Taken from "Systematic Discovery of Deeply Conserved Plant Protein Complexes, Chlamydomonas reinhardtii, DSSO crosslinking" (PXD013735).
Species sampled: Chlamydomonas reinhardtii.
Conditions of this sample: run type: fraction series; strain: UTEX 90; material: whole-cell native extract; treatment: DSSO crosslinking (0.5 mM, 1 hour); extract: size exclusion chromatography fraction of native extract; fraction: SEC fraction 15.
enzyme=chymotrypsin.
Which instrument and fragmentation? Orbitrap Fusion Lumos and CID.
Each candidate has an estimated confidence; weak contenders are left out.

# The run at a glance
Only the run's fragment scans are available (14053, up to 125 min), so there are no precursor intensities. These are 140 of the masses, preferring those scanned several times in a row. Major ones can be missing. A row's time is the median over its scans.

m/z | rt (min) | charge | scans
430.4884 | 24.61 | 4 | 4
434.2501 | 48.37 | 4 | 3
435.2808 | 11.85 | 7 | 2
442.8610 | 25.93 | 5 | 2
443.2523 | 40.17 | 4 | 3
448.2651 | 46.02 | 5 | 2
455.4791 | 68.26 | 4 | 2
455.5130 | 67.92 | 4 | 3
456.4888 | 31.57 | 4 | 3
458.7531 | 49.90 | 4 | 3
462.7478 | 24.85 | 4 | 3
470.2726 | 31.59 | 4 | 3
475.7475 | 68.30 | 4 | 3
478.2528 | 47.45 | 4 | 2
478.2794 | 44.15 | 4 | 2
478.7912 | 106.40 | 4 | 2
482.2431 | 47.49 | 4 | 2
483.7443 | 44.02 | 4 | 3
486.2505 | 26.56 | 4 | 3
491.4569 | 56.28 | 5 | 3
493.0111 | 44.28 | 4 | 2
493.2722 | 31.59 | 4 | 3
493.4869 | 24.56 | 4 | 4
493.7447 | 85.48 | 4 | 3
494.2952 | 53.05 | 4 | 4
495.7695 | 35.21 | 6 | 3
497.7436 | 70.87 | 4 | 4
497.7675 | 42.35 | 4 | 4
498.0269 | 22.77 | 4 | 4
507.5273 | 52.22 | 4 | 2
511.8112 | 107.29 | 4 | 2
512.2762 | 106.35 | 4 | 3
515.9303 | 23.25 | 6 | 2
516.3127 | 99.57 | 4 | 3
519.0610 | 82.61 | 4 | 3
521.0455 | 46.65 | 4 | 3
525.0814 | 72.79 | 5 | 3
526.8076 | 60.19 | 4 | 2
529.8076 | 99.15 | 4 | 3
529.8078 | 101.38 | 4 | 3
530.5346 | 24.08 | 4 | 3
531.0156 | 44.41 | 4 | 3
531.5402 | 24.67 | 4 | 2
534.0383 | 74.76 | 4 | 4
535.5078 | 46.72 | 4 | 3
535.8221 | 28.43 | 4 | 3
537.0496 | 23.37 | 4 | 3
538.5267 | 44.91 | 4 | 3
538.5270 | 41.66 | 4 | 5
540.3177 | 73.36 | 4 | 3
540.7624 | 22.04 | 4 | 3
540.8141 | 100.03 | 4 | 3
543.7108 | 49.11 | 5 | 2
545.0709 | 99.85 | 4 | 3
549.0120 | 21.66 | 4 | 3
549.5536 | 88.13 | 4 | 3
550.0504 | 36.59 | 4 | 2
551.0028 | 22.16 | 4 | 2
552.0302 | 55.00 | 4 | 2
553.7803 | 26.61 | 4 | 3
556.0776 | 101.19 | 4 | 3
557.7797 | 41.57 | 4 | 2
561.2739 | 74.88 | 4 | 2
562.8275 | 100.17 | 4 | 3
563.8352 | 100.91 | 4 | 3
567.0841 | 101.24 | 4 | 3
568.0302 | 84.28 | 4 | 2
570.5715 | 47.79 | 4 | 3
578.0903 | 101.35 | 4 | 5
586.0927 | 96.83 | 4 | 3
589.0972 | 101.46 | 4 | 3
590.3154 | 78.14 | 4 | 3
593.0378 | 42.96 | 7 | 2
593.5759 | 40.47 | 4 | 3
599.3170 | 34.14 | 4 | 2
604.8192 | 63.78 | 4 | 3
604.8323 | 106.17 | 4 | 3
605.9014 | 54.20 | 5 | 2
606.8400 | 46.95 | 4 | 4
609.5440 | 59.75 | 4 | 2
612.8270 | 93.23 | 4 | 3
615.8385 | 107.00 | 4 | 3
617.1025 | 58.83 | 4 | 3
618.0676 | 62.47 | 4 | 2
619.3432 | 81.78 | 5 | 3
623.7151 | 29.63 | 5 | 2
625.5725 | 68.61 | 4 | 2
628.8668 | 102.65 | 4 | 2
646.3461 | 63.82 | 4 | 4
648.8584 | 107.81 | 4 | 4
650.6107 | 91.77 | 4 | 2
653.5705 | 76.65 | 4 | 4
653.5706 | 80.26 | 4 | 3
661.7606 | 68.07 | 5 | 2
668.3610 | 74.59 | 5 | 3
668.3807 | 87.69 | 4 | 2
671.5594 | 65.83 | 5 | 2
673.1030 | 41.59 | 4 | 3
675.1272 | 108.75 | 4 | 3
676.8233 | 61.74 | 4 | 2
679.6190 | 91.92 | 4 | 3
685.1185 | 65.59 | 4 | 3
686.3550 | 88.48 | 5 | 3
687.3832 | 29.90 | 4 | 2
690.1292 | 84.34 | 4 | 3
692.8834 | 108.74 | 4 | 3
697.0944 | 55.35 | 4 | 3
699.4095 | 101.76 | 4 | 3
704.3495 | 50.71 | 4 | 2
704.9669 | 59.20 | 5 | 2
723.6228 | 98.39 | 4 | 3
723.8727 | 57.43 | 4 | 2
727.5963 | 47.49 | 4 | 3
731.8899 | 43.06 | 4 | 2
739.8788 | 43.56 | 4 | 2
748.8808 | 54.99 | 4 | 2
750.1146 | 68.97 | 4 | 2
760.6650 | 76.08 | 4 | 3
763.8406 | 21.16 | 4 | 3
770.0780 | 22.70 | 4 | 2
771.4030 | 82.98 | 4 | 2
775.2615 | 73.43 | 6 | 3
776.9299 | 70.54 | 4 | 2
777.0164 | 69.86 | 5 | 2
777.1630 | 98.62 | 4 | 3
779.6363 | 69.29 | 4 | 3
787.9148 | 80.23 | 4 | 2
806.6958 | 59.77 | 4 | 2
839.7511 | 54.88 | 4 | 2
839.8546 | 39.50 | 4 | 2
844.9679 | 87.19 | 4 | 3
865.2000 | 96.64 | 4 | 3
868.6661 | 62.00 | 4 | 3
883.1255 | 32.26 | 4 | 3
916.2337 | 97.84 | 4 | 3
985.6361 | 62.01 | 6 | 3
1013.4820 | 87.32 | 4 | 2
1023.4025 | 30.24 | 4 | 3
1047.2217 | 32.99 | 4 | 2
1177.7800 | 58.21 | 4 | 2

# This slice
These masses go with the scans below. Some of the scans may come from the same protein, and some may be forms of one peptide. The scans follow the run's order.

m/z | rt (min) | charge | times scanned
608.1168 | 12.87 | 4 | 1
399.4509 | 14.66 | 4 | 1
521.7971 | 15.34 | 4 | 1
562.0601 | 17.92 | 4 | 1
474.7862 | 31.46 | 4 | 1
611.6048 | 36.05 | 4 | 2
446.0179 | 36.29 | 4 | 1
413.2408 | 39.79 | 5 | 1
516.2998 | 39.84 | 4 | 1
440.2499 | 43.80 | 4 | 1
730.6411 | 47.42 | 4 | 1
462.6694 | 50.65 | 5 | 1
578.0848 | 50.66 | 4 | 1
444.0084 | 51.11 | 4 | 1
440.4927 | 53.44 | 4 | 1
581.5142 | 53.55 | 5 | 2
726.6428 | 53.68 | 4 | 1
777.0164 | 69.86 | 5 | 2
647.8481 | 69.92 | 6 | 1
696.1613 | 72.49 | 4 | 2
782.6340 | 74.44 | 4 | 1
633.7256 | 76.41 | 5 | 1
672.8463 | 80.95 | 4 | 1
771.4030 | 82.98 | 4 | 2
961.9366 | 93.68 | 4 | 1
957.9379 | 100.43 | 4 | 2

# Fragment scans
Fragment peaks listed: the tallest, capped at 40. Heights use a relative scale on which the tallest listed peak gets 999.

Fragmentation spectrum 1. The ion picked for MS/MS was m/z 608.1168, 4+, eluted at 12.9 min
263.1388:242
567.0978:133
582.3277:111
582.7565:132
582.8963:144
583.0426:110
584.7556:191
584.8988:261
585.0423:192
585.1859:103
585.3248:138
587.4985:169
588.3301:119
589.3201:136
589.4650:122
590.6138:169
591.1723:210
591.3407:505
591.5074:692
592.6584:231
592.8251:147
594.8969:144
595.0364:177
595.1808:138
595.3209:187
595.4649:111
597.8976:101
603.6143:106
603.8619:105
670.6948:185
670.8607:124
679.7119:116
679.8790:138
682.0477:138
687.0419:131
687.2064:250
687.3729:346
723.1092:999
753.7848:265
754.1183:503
Fragment annotation: 263.1388 y_2 +PF, 753.7848 y_21 3+, 723.1092 b_21 3+, 603.6143 prec-H2O 4+, 603.8619 prec-NH3 4+, 754.1183 y_21 3+ 13C
Proposed peptide: AVGKNKRISKGKKGGKKKASDPF (confidence 0.60)

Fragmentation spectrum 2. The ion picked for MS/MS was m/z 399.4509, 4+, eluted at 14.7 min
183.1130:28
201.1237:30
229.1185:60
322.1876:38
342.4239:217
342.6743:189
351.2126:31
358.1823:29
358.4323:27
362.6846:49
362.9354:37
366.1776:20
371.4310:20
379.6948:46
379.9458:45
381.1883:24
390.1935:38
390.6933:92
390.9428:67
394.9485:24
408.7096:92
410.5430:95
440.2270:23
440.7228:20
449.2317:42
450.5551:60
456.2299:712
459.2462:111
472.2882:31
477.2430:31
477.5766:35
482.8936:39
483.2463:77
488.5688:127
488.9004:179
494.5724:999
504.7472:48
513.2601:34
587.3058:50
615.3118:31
Fragment annotation: 322.1876 y_2 +RF, 459.2462 y_3 +H, 587.3058 y_4 +Q, 358.1823 y_5 2+ +Q, 408.7096 y_6 2+ +T, 615.3118 y_10 2+, 410.5430 y_10 3+, 456.2299 y_11 3+ +H, 342.4239 y_11 4+, 494.5724 y_12 3+ +D, 229.1185 b_2 +ID, 366.1776 b_3 +H, 390.1935 b_7 2+, 504.7472 b_9 2+ +TQ, 477.2430 b_12 3+ +QHR, 381.1883 b_7-H2O 2+, 201.1237 a_2, 394.9485 prec-H2O 4+, 342.6743 y_11 4+ 13C, 477.5766 b_12 3+ 13C
Proposed peptide: IDHARADTQQHRF (confidence 0.99)

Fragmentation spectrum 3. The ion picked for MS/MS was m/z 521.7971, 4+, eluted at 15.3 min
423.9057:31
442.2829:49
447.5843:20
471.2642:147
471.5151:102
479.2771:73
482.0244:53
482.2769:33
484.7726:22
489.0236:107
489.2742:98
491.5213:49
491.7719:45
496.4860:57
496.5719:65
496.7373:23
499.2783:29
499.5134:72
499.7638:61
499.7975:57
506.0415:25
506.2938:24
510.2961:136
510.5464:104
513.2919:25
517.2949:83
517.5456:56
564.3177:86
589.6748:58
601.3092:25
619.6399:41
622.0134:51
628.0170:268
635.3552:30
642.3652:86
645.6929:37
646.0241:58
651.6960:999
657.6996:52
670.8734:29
Fragment annotation: 479.2771 y_10 2+, 601.3092 y_12 2+ +DE, 442.2829 b_7 2+, 499.7975 b_8 2+ +D, 564.3177 b_9 2+ +E, 635.3552 b_11 2+ +AA, 423.9057 b_11 3+, 670.8734 b_12 2+ +A, 447.5843 b_12 3+, 589.6748 b_16 3+, 628.0170 b_17 3+ +D, 651.6960 b_18 3+ +A, 517.2949 prec-H2O 4+, 517.5456 prec-NH3 4+
Proposed peptide: AKKRKRDDEAAAKRAADAL (confidence 0.90)

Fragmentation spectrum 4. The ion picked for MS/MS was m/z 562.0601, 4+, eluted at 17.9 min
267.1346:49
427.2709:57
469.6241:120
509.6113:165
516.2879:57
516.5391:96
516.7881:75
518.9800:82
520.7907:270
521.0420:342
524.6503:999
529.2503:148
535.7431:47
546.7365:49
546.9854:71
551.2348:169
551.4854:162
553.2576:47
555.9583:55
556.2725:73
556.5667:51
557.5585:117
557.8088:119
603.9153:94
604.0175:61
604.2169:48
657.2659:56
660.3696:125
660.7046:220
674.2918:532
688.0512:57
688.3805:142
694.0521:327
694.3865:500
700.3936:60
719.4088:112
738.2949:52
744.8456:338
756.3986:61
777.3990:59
Fragment annotation: 267.1346 y_2 +TF, 719.4088 y_6, 524.6503 y_13 3+, 674.2918 b_6, 509.6113 b_13 3+, 660.3696 b_17 3+, 694.0521 b_18 3+ +T, 657.2659 b_6-NH3, 557.5585 prec-H2O 4+, 557.8088 prec-NH3 4+, 660.7046 b_17 3+ 13C, 694.3865 b_18 3+ 13C
Proposed peptide: C[Carbamidomethyl]GNKVDVKNRQVKPKQVTF (confidence 0.60)

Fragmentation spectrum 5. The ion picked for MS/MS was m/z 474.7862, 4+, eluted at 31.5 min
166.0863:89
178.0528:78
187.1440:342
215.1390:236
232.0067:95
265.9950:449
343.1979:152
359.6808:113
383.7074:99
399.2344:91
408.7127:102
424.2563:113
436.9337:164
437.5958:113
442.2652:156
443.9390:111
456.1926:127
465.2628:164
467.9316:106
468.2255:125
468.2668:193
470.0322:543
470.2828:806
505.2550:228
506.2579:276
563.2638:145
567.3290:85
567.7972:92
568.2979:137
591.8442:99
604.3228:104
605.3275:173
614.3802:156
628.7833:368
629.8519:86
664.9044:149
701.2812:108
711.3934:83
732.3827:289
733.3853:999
Fragment annotation: 614.3802 y_11 2+, 664.9044 y_12 2+ +T, 399.2344 b_3 +RLE, 567.3290 b_5 +PA, 470.0322 prec-H2O 4+, 470.2828 prec-NH3 4+, 343.1979 TGAL internal
Proposed peptide: RLEPATGALTDRKRVVL with an M+1 precursor (confidence 0.60)

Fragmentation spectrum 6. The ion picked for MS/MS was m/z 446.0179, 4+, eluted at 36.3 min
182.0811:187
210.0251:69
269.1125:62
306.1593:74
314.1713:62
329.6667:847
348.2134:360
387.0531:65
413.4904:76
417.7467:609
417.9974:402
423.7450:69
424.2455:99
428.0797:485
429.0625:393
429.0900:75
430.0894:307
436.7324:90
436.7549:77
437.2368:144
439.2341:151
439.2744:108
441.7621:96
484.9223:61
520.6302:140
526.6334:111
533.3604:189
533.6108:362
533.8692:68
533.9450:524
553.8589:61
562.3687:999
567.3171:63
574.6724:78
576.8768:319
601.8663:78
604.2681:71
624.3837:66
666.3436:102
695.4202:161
Fragment annotation: 562.3687 y_9 2+, 329.6667 b_5 2+, 553.8589 y_9-NH3 2+, 441.7621 prec-NH3 4+
Proposed peptide: RTERDPIERVKRLL (confidence 0.60)

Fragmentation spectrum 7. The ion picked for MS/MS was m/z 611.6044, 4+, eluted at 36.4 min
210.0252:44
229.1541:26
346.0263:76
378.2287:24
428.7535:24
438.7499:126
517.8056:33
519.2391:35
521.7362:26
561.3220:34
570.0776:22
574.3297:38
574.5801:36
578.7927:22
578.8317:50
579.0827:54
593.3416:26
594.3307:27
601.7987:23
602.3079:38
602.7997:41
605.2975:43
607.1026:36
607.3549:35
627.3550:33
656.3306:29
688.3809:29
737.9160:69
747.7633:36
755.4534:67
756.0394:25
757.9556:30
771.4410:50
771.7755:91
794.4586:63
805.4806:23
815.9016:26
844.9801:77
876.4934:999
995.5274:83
Fragment annotation: 688.3809 y_13 2+, 737.9160 y_14 2+ +V, 794.4586 y_15 2+ +L, 844.9801 y_16 2+ +T, 627.3550 b_6, 755.4534 b_7 +K, 378.2287 b_7 2+, 428.7535 b_8 2+ +T, 747.7633 b_21 3+, 771.4410 b_22 3+ +A, 607.1026 prec-H2O 4+, 607.3549 prec-NH3 4+, 771.7755 b_22 3+ 13C
Proposed peptide: TVRNVGKTLVTRTQGTKIASEAL (confidence 0.90)

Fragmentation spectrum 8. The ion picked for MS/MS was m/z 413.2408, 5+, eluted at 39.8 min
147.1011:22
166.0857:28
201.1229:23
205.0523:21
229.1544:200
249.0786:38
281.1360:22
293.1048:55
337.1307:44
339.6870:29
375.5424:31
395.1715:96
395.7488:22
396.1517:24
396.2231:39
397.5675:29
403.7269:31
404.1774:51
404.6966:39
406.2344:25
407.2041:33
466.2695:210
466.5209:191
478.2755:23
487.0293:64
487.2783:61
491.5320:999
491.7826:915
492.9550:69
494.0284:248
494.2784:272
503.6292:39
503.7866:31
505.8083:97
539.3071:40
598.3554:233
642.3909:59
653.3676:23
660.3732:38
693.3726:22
Fragment annotation: 166.0857 y_1 +F, 478.2755 y_4 +GRV, 395.7488 y_7 2+ +ALK, 503.7866 y_9 2+ +SE, 539.3071 y_10 2+ +A, 397.5675 y_11 3+ +I, 492.9550 y_14 3+ +GTK, 201.1229 b_2 +VT
Proposed peptide: VTRTQGTKIASEALKGRVF (confidence 0.90)

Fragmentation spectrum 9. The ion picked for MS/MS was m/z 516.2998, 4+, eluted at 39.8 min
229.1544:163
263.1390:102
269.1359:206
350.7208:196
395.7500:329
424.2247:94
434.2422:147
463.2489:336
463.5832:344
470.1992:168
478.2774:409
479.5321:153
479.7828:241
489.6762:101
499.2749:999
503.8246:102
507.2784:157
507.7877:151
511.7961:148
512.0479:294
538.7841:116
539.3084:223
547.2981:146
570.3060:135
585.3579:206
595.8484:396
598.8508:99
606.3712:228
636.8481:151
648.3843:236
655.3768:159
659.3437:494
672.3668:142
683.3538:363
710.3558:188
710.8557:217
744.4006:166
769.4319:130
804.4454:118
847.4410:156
The same neutral mass as scan 8, at another charge and at about the same time. Shared peaks include scan 8's y_4, y_7 2+ and y_10 2+.
Fragment annotation: 478.2774 y_4, 606.3712 y_5 +K, 395.7500 y_7 2+ +AL, 539.3084 y_10 2+ +ASE, 595.8484 y_11 2+ +I, 744.4006 b_7, 636.8481 b_12 2+, 672.3668 b_13 2+ +A, 511.7961 prec-H2O 4+, 512.0479 prec-NH3 4+
Proposed peptide: VTRTQGTKIASEALKGRVF (confidence 0.90)

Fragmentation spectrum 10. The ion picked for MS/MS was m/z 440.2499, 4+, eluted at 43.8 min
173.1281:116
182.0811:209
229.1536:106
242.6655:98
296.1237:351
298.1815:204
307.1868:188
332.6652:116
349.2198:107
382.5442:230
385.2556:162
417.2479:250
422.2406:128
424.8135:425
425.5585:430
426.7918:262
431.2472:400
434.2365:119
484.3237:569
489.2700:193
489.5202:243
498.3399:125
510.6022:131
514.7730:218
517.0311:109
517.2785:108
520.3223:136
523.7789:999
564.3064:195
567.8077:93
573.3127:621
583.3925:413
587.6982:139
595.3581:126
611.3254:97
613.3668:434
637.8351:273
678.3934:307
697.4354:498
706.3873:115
Fragment annotation: 229.1536 y_2 +PL, 385.2556 y_3 +R, 484.3237 y_4 +V, 242.6655 y_4 2+, 613.3668 y_5 +E, 307.1868 y_5 2+, 523.7789 b_9 2+, 573.3127 b_10 2+ +V, 382.5442 b_10 3+, 637.8351 b_11 2+ +E, 425.5585 b_11 3+, 595.3581 y_5-H2O, 298.1815 y_5-H2O 2+, 514.7730 b_9-H2O 2+, 564.3064 b_10-H2O 2+
Proposed peptide: EKKYEPTIGVEVRPL (confidence 0.90)

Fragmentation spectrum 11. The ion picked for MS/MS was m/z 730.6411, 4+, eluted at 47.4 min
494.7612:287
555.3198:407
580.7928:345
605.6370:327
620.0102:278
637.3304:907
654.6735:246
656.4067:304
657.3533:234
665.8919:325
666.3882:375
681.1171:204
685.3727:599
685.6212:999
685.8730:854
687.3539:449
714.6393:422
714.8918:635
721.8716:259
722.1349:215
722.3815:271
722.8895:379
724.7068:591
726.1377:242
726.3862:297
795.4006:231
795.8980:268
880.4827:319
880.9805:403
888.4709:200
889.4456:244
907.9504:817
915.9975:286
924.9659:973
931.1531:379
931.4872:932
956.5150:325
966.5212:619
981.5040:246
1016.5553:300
Fragment annotation: 665.8919 y_11 2+, 880.4827 y_15 2+, 915.9975 y_16 2+ +A, 966.5212 y_17 2+ +T, 888.4709 y_23 3+, 931.1531 y_24 3+ +Q, 889.4456 b_7, 494.7612 b_8 2+ +V, 795.4006 b_14 2+, 714.8918 y_12-NH3 2+, 956.5150 b_17-H2O 2+, 714.6393 prec-CH4SO 4+, 726.1377 prec-H2O 4+, 726.3862 prec-NH3 4+, 666.3882 y_11 2+ 13C, 795.8980 b_14 2+ 13C, 880.9805 y_15 2+ 13C, 931.4872 y_24 3+ 13C
Proposed peptide: KQVM[Oxidation]EEKVTATNVDIARVAPKYHLY (confidence 0.90)

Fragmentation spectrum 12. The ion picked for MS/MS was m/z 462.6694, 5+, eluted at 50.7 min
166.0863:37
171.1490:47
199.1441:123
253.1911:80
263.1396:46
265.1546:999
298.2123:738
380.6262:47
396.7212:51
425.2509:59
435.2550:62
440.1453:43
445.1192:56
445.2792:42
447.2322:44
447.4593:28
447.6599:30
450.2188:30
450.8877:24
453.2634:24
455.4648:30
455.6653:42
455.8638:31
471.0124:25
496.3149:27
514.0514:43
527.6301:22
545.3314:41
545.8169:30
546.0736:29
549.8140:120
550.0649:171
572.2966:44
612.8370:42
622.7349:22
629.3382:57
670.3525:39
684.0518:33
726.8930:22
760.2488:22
Fragment annotation: 545.3314 y_5, 612.8370 b_10 2+, 670.3525 b_11 2+ +D, 447.2322 b_11 3+, 726.8930 b_12 2+ +L, 527.6301 b_13 3+ +K, 684.0518 b_18 3+
Proposed peptide: [Acetyl]-SKSKPQLREQDLKALDVAKL (confidence 0.85)

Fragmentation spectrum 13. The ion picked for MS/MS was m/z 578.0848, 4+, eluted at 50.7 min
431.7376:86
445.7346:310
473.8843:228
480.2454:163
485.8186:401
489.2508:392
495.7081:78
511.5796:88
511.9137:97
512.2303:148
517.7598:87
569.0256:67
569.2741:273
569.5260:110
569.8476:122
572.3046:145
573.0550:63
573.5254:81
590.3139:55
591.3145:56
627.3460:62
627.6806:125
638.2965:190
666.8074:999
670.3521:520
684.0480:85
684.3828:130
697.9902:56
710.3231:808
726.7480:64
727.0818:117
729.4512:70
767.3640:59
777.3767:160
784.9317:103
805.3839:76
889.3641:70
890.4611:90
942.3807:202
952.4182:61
Fragment annotation: 729.4512 y_7, 485.8186 y_9 2+ +LK, 670.3521 b_11 2+, 627.3460 b_16 3+, 684.0480 b_18 3+ +VA, 726.7480 b_19 3+ +K, 627.6806 b_16 3+ 13C, 684.3828 b_18 3+ 13C, 727.0818 b_19 3+ 13C
Proposed peptide: [Acetyl]-SKSKPQLREQDLKALDVAKL (confidence 0.90)

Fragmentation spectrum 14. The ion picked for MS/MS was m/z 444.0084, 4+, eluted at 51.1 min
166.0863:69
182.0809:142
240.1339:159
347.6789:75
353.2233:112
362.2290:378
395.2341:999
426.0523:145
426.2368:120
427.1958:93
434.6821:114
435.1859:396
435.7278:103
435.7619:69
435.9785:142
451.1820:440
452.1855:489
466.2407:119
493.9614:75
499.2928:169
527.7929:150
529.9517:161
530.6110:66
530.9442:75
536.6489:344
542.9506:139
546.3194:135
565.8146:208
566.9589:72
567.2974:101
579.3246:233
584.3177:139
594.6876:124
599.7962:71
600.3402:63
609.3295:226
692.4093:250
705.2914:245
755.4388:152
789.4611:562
Fragment annotation: 166.0863 y_1 +F, 499.2928 b_10 2+, 493.9614 b_15 3+, 536.6489 b_16 3+ +Q, 362.2290 b_7-NH3 2+
Proposed peptide: KLARTVADAAVARVGQF (confidence 0.60)

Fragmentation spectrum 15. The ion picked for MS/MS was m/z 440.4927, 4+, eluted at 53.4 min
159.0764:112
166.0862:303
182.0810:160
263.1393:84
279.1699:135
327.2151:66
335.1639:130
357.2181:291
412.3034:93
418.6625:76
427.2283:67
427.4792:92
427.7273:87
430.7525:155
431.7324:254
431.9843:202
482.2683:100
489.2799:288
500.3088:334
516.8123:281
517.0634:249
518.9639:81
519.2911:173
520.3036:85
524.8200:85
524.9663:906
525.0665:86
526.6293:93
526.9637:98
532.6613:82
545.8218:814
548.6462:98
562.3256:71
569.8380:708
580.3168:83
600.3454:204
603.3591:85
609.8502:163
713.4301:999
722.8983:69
Fragment annotation: 182.0810 y_1 +Y, 489.2799 y_7 2+, 545.8218 y_8 2+ +L, 609.8502 y_9 2+ +Q, 722.8983 y_11 2+ +PE, 482.2683 y_11 3+, 524.9663 y_12 3+ +K, 548.6462 y_13 3+ +A, 335.1639 b_6 2+, 526.6293 b_13 3+, 159.0764 a_2, 526.9637 b_13 3+ 13C
Proposed peptide: DAKPEQLERLRQLY (confidence 0.99)

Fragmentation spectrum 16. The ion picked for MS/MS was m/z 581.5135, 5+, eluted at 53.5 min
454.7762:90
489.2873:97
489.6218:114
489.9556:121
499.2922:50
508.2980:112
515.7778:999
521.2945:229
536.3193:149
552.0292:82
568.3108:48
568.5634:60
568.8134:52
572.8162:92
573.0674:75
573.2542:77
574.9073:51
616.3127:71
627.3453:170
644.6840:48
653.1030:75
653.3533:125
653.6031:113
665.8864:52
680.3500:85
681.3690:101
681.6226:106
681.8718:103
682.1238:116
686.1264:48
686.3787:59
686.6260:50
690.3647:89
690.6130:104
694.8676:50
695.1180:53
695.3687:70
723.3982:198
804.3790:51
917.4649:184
Fragment annotation: 665.8864 y_11 2+, 723.3982 y_12 2+ +D, 644.6840 y_17 3+, 616.3127 b_5, 680.3500 b_12 2+
Proposed peptide: KQVMEEKVTATNVDIARVAPKYHLY (confidence 0.90)

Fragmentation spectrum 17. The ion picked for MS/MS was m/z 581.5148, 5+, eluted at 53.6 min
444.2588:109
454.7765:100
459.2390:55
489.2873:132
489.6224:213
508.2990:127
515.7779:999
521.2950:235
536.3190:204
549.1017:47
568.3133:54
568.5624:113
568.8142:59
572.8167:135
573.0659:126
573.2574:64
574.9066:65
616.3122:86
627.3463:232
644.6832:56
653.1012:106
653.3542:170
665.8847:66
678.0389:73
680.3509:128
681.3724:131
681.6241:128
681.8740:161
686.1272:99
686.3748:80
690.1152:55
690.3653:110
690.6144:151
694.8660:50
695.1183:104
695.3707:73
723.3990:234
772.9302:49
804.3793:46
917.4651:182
The same precursor as scan 16 and at about the same time. Recurring here: scan 16's b_5, b_12 2+, y_11 2+, y_12 2+ and y_17 3+.
Fragment annotation: 665.8847 y_11 2+, 444.2588 y_11 3+, 723.3990 y_12 2+ +D, 772.9302 y_13 2+ +V, 644.6832 y_17 3+, 616.3122 b_5, 680.3509 b_12 2+, 695.3707 b_19 3+
Proposed peptide: KQVMEEKVTATNVDIARVAPKYHLY (confidence 0.90)

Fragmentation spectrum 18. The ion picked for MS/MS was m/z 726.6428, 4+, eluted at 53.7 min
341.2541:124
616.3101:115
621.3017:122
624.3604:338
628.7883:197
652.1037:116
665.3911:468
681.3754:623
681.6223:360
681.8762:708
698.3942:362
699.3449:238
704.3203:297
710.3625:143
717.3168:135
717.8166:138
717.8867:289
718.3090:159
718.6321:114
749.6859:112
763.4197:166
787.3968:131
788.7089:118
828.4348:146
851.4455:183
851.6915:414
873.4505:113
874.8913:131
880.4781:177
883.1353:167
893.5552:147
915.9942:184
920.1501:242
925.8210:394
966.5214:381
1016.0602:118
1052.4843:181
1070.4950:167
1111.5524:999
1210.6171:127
Compared with scan 11, this peptide measures about 15.99 Da lighter. The peaks in common include scan 11's y_15 2+, y_16 2+ and y_17 2+. Shifted by that mass, divided by the ion's charge: scan 11's b_7 to 873.4505, b_14 2+ to 787.3968, y_23 3+ to 883.1353, y_24 3+ to 925.8210.
Fragment annotation: 880.4781 y_15 2+, 915.9942 y_16 2+ +A, 966.5214 y_17 2+ +T, 1016.0602 y_18 2+ +V, 763.4197 y_20 3+ +EK, 883.1353 y_23 3+ +VME, 925.8210 y_24 3+ +Q, 616.3101 b_5, 873.4505 b_7 +EK, 787.3968 b_14 2+
Proposed peptide: KQVMEEKVTATNVDIARVAPKYHLY (confidence 0.90)

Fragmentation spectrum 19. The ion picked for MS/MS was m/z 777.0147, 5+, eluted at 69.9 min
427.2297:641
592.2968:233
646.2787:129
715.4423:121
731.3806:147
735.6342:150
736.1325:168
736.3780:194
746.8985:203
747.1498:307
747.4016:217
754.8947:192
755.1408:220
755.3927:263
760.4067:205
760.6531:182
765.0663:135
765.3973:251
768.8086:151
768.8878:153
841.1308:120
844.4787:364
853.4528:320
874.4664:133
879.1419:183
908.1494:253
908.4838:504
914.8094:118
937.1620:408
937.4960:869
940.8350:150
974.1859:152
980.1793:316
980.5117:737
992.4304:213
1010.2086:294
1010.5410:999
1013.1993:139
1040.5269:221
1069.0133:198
Fragment annotation: 853.4528 y_7, 427.2297 y_7 2+, 879.1419 y_23 3+, 908.1494 y_24 3+ +S, 937.1620 y_25 3+ +S, 980.1793 y_26 3+ +E, 1013.1993 y_27 3+ +V, 715.4423 b_7, 844.4787 b_8 +E, 1010.2086 b_28 3+, 874.4664 y_15-NH3 2+, 908.4838 y_24 3+ 13C, 937.4960 y_25 3+ 13C, 980.5117 y_26 3+ 13C, 1010.5410 b_28 3+ 13C
Proposed peptide: TGKTITLEVESSDTIENVKAKIQDKEGIPPDQQRL (confidence 0.60)

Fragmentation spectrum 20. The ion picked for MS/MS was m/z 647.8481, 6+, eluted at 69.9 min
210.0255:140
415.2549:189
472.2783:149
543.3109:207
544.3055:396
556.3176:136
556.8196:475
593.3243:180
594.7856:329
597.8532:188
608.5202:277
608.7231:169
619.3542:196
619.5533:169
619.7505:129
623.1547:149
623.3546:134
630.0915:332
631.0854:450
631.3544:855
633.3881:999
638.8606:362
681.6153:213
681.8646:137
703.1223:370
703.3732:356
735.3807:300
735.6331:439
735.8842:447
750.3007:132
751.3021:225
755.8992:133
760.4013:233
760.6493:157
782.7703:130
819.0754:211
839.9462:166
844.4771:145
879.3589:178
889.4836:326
Fragment annotation: none made
Proposed peptide: no reliable match

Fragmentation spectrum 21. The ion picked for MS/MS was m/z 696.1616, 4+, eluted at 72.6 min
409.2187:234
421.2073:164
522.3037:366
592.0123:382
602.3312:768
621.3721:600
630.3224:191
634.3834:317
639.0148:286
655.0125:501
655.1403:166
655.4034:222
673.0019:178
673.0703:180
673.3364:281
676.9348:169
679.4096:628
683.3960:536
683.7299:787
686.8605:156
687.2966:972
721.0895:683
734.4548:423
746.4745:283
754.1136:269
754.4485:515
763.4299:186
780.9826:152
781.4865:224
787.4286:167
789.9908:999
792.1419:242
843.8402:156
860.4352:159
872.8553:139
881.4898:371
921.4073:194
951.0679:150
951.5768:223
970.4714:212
Fragment annotation: 409.2187 y_3 +RSF, 522.3037 y_4 +I, 621.3721 y_5 +V, 734.4548 y_6 +I, 881.4898 y_7 +M[Oxidation], 602.3312 y_10 2+ +PPQ, 746.4745 b_13 2+, 789.9908 b_14 2+ +S, 951.0679 b_17 2+ +PPQ, 634.3834 b_17 3+, 683.3960 b_18 3+ +M[Oxidation], 721.0895 b_19 3+ +I, 754.1136 b_20 3+ +V, 843.8402 b_22 3+ +IR, 872.8553 b_23 3+ +S, 780.9826 b_14-H2O 2+, 683.7299 b_18 3+ 13C, 754.4485 b_20 3+ 13C, 781.4865 b_14-H2O 2+ 13C, 951.5768 b_17 2+ 13C
Proposed peptide: LVKKIPVPVRDFVSPPQM[Oxidation]IVIRSF (confidence 0.90)

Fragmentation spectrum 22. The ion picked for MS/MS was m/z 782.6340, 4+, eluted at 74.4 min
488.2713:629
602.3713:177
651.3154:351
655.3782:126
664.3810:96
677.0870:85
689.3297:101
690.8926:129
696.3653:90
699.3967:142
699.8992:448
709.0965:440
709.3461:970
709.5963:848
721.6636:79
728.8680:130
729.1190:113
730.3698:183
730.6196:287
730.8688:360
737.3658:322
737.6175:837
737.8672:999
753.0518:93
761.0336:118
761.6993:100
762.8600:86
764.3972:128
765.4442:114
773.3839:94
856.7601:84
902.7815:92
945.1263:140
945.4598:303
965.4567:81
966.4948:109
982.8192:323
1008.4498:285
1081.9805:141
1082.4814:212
Fragment annotation: 965.4567 y_16 2+, 945.1263 b_24 3+, 982.8192 b_25 3+ +I, 696.3653 b_6-NH3, 945.4598 b_24 3+ 13C
Proposed peptide: TDNRIIEENLGKHGLIC[Carbamidomethyl]M[Oxidation]EDLVHEIY (confidence 0.50)

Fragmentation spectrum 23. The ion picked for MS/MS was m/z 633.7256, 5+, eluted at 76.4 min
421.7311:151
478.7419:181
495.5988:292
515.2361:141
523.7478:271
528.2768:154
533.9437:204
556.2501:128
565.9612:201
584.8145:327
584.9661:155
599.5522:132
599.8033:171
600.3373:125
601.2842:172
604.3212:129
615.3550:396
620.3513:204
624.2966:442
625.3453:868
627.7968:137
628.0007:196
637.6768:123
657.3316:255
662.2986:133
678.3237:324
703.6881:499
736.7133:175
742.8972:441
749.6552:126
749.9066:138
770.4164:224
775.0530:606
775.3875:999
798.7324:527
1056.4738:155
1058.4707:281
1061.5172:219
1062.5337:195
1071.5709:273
Fragment annotation: 627.7968 y_10 2+, 678.3237 y_11 2+ +T, 584.9661 y_14 3+ +QRI, 703.6881 y_17 3+ +DQL, 736.7133 y_18 3+ +V, 775.0530 y_19 3+ +D, 798.7324 y_20 3+ +A, 657.3316 b_7, 770.4164 b_8 +L, 478.7419 b_10 2+ +AD, 528.2768 b_11 2+ +V, 565.9612 b_16 3+, 775.3875 y_19 3+ 13C
Proposed peptide: SGNNKGVLADVDQLQRITEASRTC[Carbamidomethyl]VREF with an M+1 precursor (confidence 0.90)

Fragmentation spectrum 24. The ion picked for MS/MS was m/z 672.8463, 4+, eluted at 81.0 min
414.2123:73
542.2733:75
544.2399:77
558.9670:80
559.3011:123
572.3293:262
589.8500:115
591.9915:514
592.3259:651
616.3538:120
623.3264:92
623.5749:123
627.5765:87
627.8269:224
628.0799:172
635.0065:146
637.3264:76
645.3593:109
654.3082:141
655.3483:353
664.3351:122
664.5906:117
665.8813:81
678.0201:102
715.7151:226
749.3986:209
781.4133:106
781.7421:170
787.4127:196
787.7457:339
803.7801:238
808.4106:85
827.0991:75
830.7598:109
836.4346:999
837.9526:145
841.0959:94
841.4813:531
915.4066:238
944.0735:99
Fragment annotation: 544.2399 y_4, 915.4066 y_7 +EEL, 616.3538 b_11 2+, 665.8813 b_12 2+ +V, 837.9526 b_15 2+ +ETN, 558.9670 b_15 3+, 591.9915 b_16 3+ +V, 635.0065 b_17 3+ +E, 678.0201 b_18 3+ +E, 715.7151 b_19 3+ +L, 749.3986 b_20 3+ +T, 787.4127 b_21 3+ +N, 836.4346 b_22 3+ +F, 559.3011 b_15 3+ 13C, 592.3259 b_16 3+ 13C, 787.7457 b_21 3+ 13C
Proposed peptide: KVHRIEAPSNVVETNVEELTNFY (confidence 0.90)

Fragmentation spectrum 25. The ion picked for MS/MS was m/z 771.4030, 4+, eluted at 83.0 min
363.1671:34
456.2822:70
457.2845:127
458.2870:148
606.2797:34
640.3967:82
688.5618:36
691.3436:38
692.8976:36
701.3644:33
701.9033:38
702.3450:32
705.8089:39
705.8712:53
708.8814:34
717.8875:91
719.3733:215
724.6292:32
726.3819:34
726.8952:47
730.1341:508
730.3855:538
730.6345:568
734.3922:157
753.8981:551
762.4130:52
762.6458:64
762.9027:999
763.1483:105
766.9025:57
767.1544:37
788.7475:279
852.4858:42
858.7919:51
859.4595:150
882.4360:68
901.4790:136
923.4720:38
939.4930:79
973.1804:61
Fragment annotation: 719.3733 y_6, 882.4360 y_7 +Y, 734.3922 b_20 3+, 788.7475 b_21 3+ +Y, 858.7919 b_23 3+ +PL, 901.4790 b_24 3+ +Q, 939.4930 b_25 3+ +N, 973.1804 b_26 3+ +T, 363.1671 y_3-H2O, 701.3644 y_6-H2O, 702.3450 y_6-NH3, 766.9025 prec-H2O 4+, 767.1544 prec-NH3 4+
Proposed peptide: VAKFIPESIGKDIEKSC[Carbamidomethyl]QGIYPLQNTF (confidence 0.60)

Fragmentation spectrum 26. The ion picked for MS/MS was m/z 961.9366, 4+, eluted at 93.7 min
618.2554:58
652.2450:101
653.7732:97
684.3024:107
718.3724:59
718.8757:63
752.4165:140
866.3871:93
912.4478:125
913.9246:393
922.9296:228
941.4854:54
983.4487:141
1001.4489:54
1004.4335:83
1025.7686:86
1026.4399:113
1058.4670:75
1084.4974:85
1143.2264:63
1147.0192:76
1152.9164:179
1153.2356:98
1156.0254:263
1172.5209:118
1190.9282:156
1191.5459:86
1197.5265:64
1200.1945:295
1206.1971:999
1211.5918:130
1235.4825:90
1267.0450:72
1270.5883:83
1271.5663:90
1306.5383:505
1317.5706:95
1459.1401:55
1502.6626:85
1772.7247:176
Fragment annotation: 752.4165 y_7, 912.4478 y_8 +C[Carbamidomethyl], 1211.5918 y_11 +PTT, 1004.4335 b_9, 1306.5383 b_12 +C[Carbamidomethyl]AA, 1502.6626 b_14 +PV
Proposed peptide: QAQDLM[Oxidation]DSVC[Carbamidomethyl]AAPVGATLPEC[Carbamidomethyl]AAC[Carbamidomethyl]TPTTC[Carbamidomethyl]PDPLTPL (confidence 0.60)

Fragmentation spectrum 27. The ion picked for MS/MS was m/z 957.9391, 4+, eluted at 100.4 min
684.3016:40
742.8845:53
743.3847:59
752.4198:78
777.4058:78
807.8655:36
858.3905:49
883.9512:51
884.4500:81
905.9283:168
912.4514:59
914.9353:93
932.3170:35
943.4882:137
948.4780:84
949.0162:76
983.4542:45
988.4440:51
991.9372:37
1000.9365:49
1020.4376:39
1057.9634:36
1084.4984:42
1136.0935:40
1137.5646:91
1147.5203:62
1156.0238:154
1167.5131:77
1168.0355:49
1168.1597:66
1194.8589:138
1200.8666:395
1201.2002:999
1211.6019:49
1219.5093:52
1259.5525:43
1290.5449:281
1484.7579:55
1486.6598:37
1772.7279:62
Fragment annotation: 752.4198 y_7, 912.4514 y_8 +C[Carbamidomethyl], 1211.6019 y_11 +PTT, 988.4440 b_9, 1219.5093 b_11 +C[Carbamidomethyl]A, 1290.5449 b_12 +A, 1486.6598 b_14 +PV
Proposed peptide: QAQDLMDSVC[Carbamidomethyl]AAPVGATLPEC[Carbamidomethyl]AAC[Carbamidomethyl]TPTTC[Carbamidomethyl]PDPLTPL (confidence 0.60)

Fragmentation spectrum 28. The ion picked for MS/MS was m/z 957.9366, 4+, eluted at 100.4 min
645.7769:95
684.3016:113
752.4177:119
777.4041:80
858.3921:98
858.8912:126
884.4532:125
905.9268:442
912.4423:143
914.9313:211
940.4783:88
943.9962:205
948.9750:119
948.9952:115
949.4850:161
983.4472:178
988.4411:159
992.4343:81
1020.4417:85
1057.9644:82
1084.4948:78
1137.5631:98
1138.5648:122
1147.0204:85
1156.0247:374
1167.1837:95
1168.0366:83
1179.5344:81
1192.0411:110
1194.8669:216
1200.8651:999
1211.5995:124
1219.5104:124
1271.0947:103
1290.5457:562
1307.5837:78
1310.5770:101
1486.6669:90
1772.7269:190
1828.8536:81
Fragment annotation: 752.4177 y_7, 912.4423 y_8 +C[Carbamidomethyl], 1211.5995 y_11 +PTT, 988.4411 b_9, 1219.5104 b_11 +C[Carbamidomethyl]A, 1290.5457 b_12 +A, 1486.6669 b_14 +PV, 1828.8536 b_18
Proposed peptide: QAQDLMDSVC[Carbamidomethyl]AAPVGATLPEC[Carbamidomethyl]AAC[Carbamidomethyl]TPTTC[Carbamidomethyl]PDPLTPL (confidence 0.60)

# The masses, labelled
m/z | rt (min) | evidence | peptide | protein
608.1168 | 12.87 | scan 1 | AVGKNKRISKGKKGGKKKASDPF (uncertain) | CHLREDRAFT_168484, if the peptide is right
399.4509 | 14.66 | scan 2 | IDHARADTQQHRF | Proteasome subunit alpha type (A8J6K9)
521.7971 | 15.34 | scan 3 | AKKRKRDDEAAAKRAADAL | 60S ribosomal protein L7 (A0A2K3D598)
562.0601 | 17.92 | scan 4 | C[Carbamidomethyl]GNKVDVKNRQVKPKQVTF (uncertain) | GTP-binding nuclear protein (A8IRX5), if the peptide is right
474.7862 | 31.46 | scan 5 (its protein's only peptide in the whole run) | RLEPATGALTDRKRVVL with an M+1 precursor (uncertain) | DNA damage-binding protein 1 (A0A2K3D9X5), if the peptide is right (rests on one peptide)
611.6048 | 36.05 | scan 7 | TVRNVGKTLVTRTQGTKIASEAL | CHLREDRAFT_168484
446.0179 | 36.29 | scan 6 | RTERDPIERVKRLL (uncertain) | Pyruvate dehydrogenase E1 component subunit alpha (A0A2K3DKC3), if the peptide is right
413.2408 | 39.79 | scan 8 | VTRTQGTKIASEALKGRVF | CHLREDRAFT_168484
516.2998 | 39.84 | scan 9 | VTRTQGTKIASEALKGRVF | CHLREDRAFT_168484
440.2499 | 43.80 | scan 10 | EKKYEPTIGVEVRPL | GTP-binding nuclear protein (A8IRX5)
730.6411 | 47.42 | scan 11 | KQVM[Oxidation]EEKVTATNVDIARVAPKYHLY | Proteasome subunit alpha type (A8J6K9)
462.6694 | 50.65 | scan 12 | [Acetyl]-SKSKPQLREQDLKALDVAKL | Elongation factor Tu, chloroplastic (A8I232)
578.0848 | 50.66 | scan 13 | [Acetyl]-SKSKPQLREQDLKALDVAKL | Elongation factor Tu, chloroplastic (A8I232)
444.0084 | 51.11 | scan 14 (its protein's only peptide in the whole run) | KLARTVADAAVARVGQF (uncertain) | Uncharacterized protein (A8HVA6), if the peptide is right (rests on one peptide)
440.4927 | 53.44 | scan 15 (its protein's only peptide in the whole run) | DAKPEQLERLRQLY | magnesium chelatase (A8I7P5) (rests on one peptide)
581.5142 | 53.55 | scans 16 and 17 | KQVMEEKVTATNVDIARVAPKYHLY | Proteasome subunit alpha type (A8J6K9)
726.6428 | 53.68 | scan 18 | KQVMEEKVTATNVDIARVAPKYHLY | Proteasome subunit alpha type (A8J6K9)
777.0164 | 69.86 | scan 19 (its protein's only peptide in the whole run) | TGKTITLEVESSDTIENVKAKIQDKEGIPPDQQRL (uncertain) | UBI1, if the peptide is right (rests on one peptide)
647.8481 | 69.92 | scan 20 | unassigned | -
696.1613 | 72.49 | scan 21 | LVKKIPVPVRDFVSPPQM[Oxidation]IVIRSF | Elongation factor Tu, chloroplastic (A8I232)
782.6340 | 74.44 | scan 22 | TDNRIIEENLGKHGLIC[Carbamidomethyl]M[Oxidation]EDLVHEIY (only a guess) | 60S ribosomal protein L7 (A0A2K3D598), if the peptide is right
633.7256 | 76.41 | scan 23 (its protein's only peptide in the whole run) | SGNNKGVLADVDQLQRITEASRTC[Carbamidomethyl]VREF with an M+1 precursor | magnesium chelatase (A8I7P5) (rests on one peptide)
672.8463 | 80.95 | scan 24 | KVHRIEAPSNVVETNVEELTNFY | Pyruvate dehydrogenase E1 component subunit alpha (A0A2K3DKC3)
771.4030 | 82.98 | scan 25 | VAKFIPESIGKDIEKSC[Carbamidomethyl]QGIYPLQNTF (uncertain) | CHLREDRAFT_168484, if the peptide is right
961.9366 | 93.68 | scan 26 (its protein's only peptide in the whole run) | QAQDLM[Oxidation]DSVC[Carbamidomethyl]AAPVGATLPEC[Carbamidomethyl]AAC[Carbamidomethyl]TPTTC[Carbamidomethyl]PDPLTPL (uncertain) | CTR3, if the peptide is right (rests on one peptide)
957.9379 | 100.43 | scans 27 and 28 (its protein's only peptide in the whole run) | QAQDLMDSVC[Carbamidomethyl]AAPVGATLPEC[Carbamidomethyl]AAC[Carbamidomethyl]TPTTC[Carbamidomethyl]PDPLTPL (uncertain) | CTR3, if the peptide is right (rests on one peptide)

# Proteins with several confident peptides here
- Scans 2, 11, 16, 17 and 18: 2 peptides of Proteasome subunit alpha type (CHLRE_17g724350v5, A8J6K9). These scans cover residues 89-101 and 205-229 of its 241 residues.
- Scans 7, 8 and 9: 2 peptides of Small ribosomal subunit protein eS1 (CHLREDRAFT_168484, A8HS48). These scans cover residues 39-66 of its 259 residues. Scans 1 and 25 may belong here too.
- Scans 12, 13 and 21: 2 peptides of Elongation factor Tu, chloroplastic (CHLRE_02g098450v5, A8I232). These scans cover residues 2-21 and 230-253 of its 462 residues.
- Scans 15 and 23: 2 peptides of magnesium chelatase (CHLRE_07g325500v5, A8I7P5). These scans cover residues 879-906 and 1375-1388 of its 1399 residues.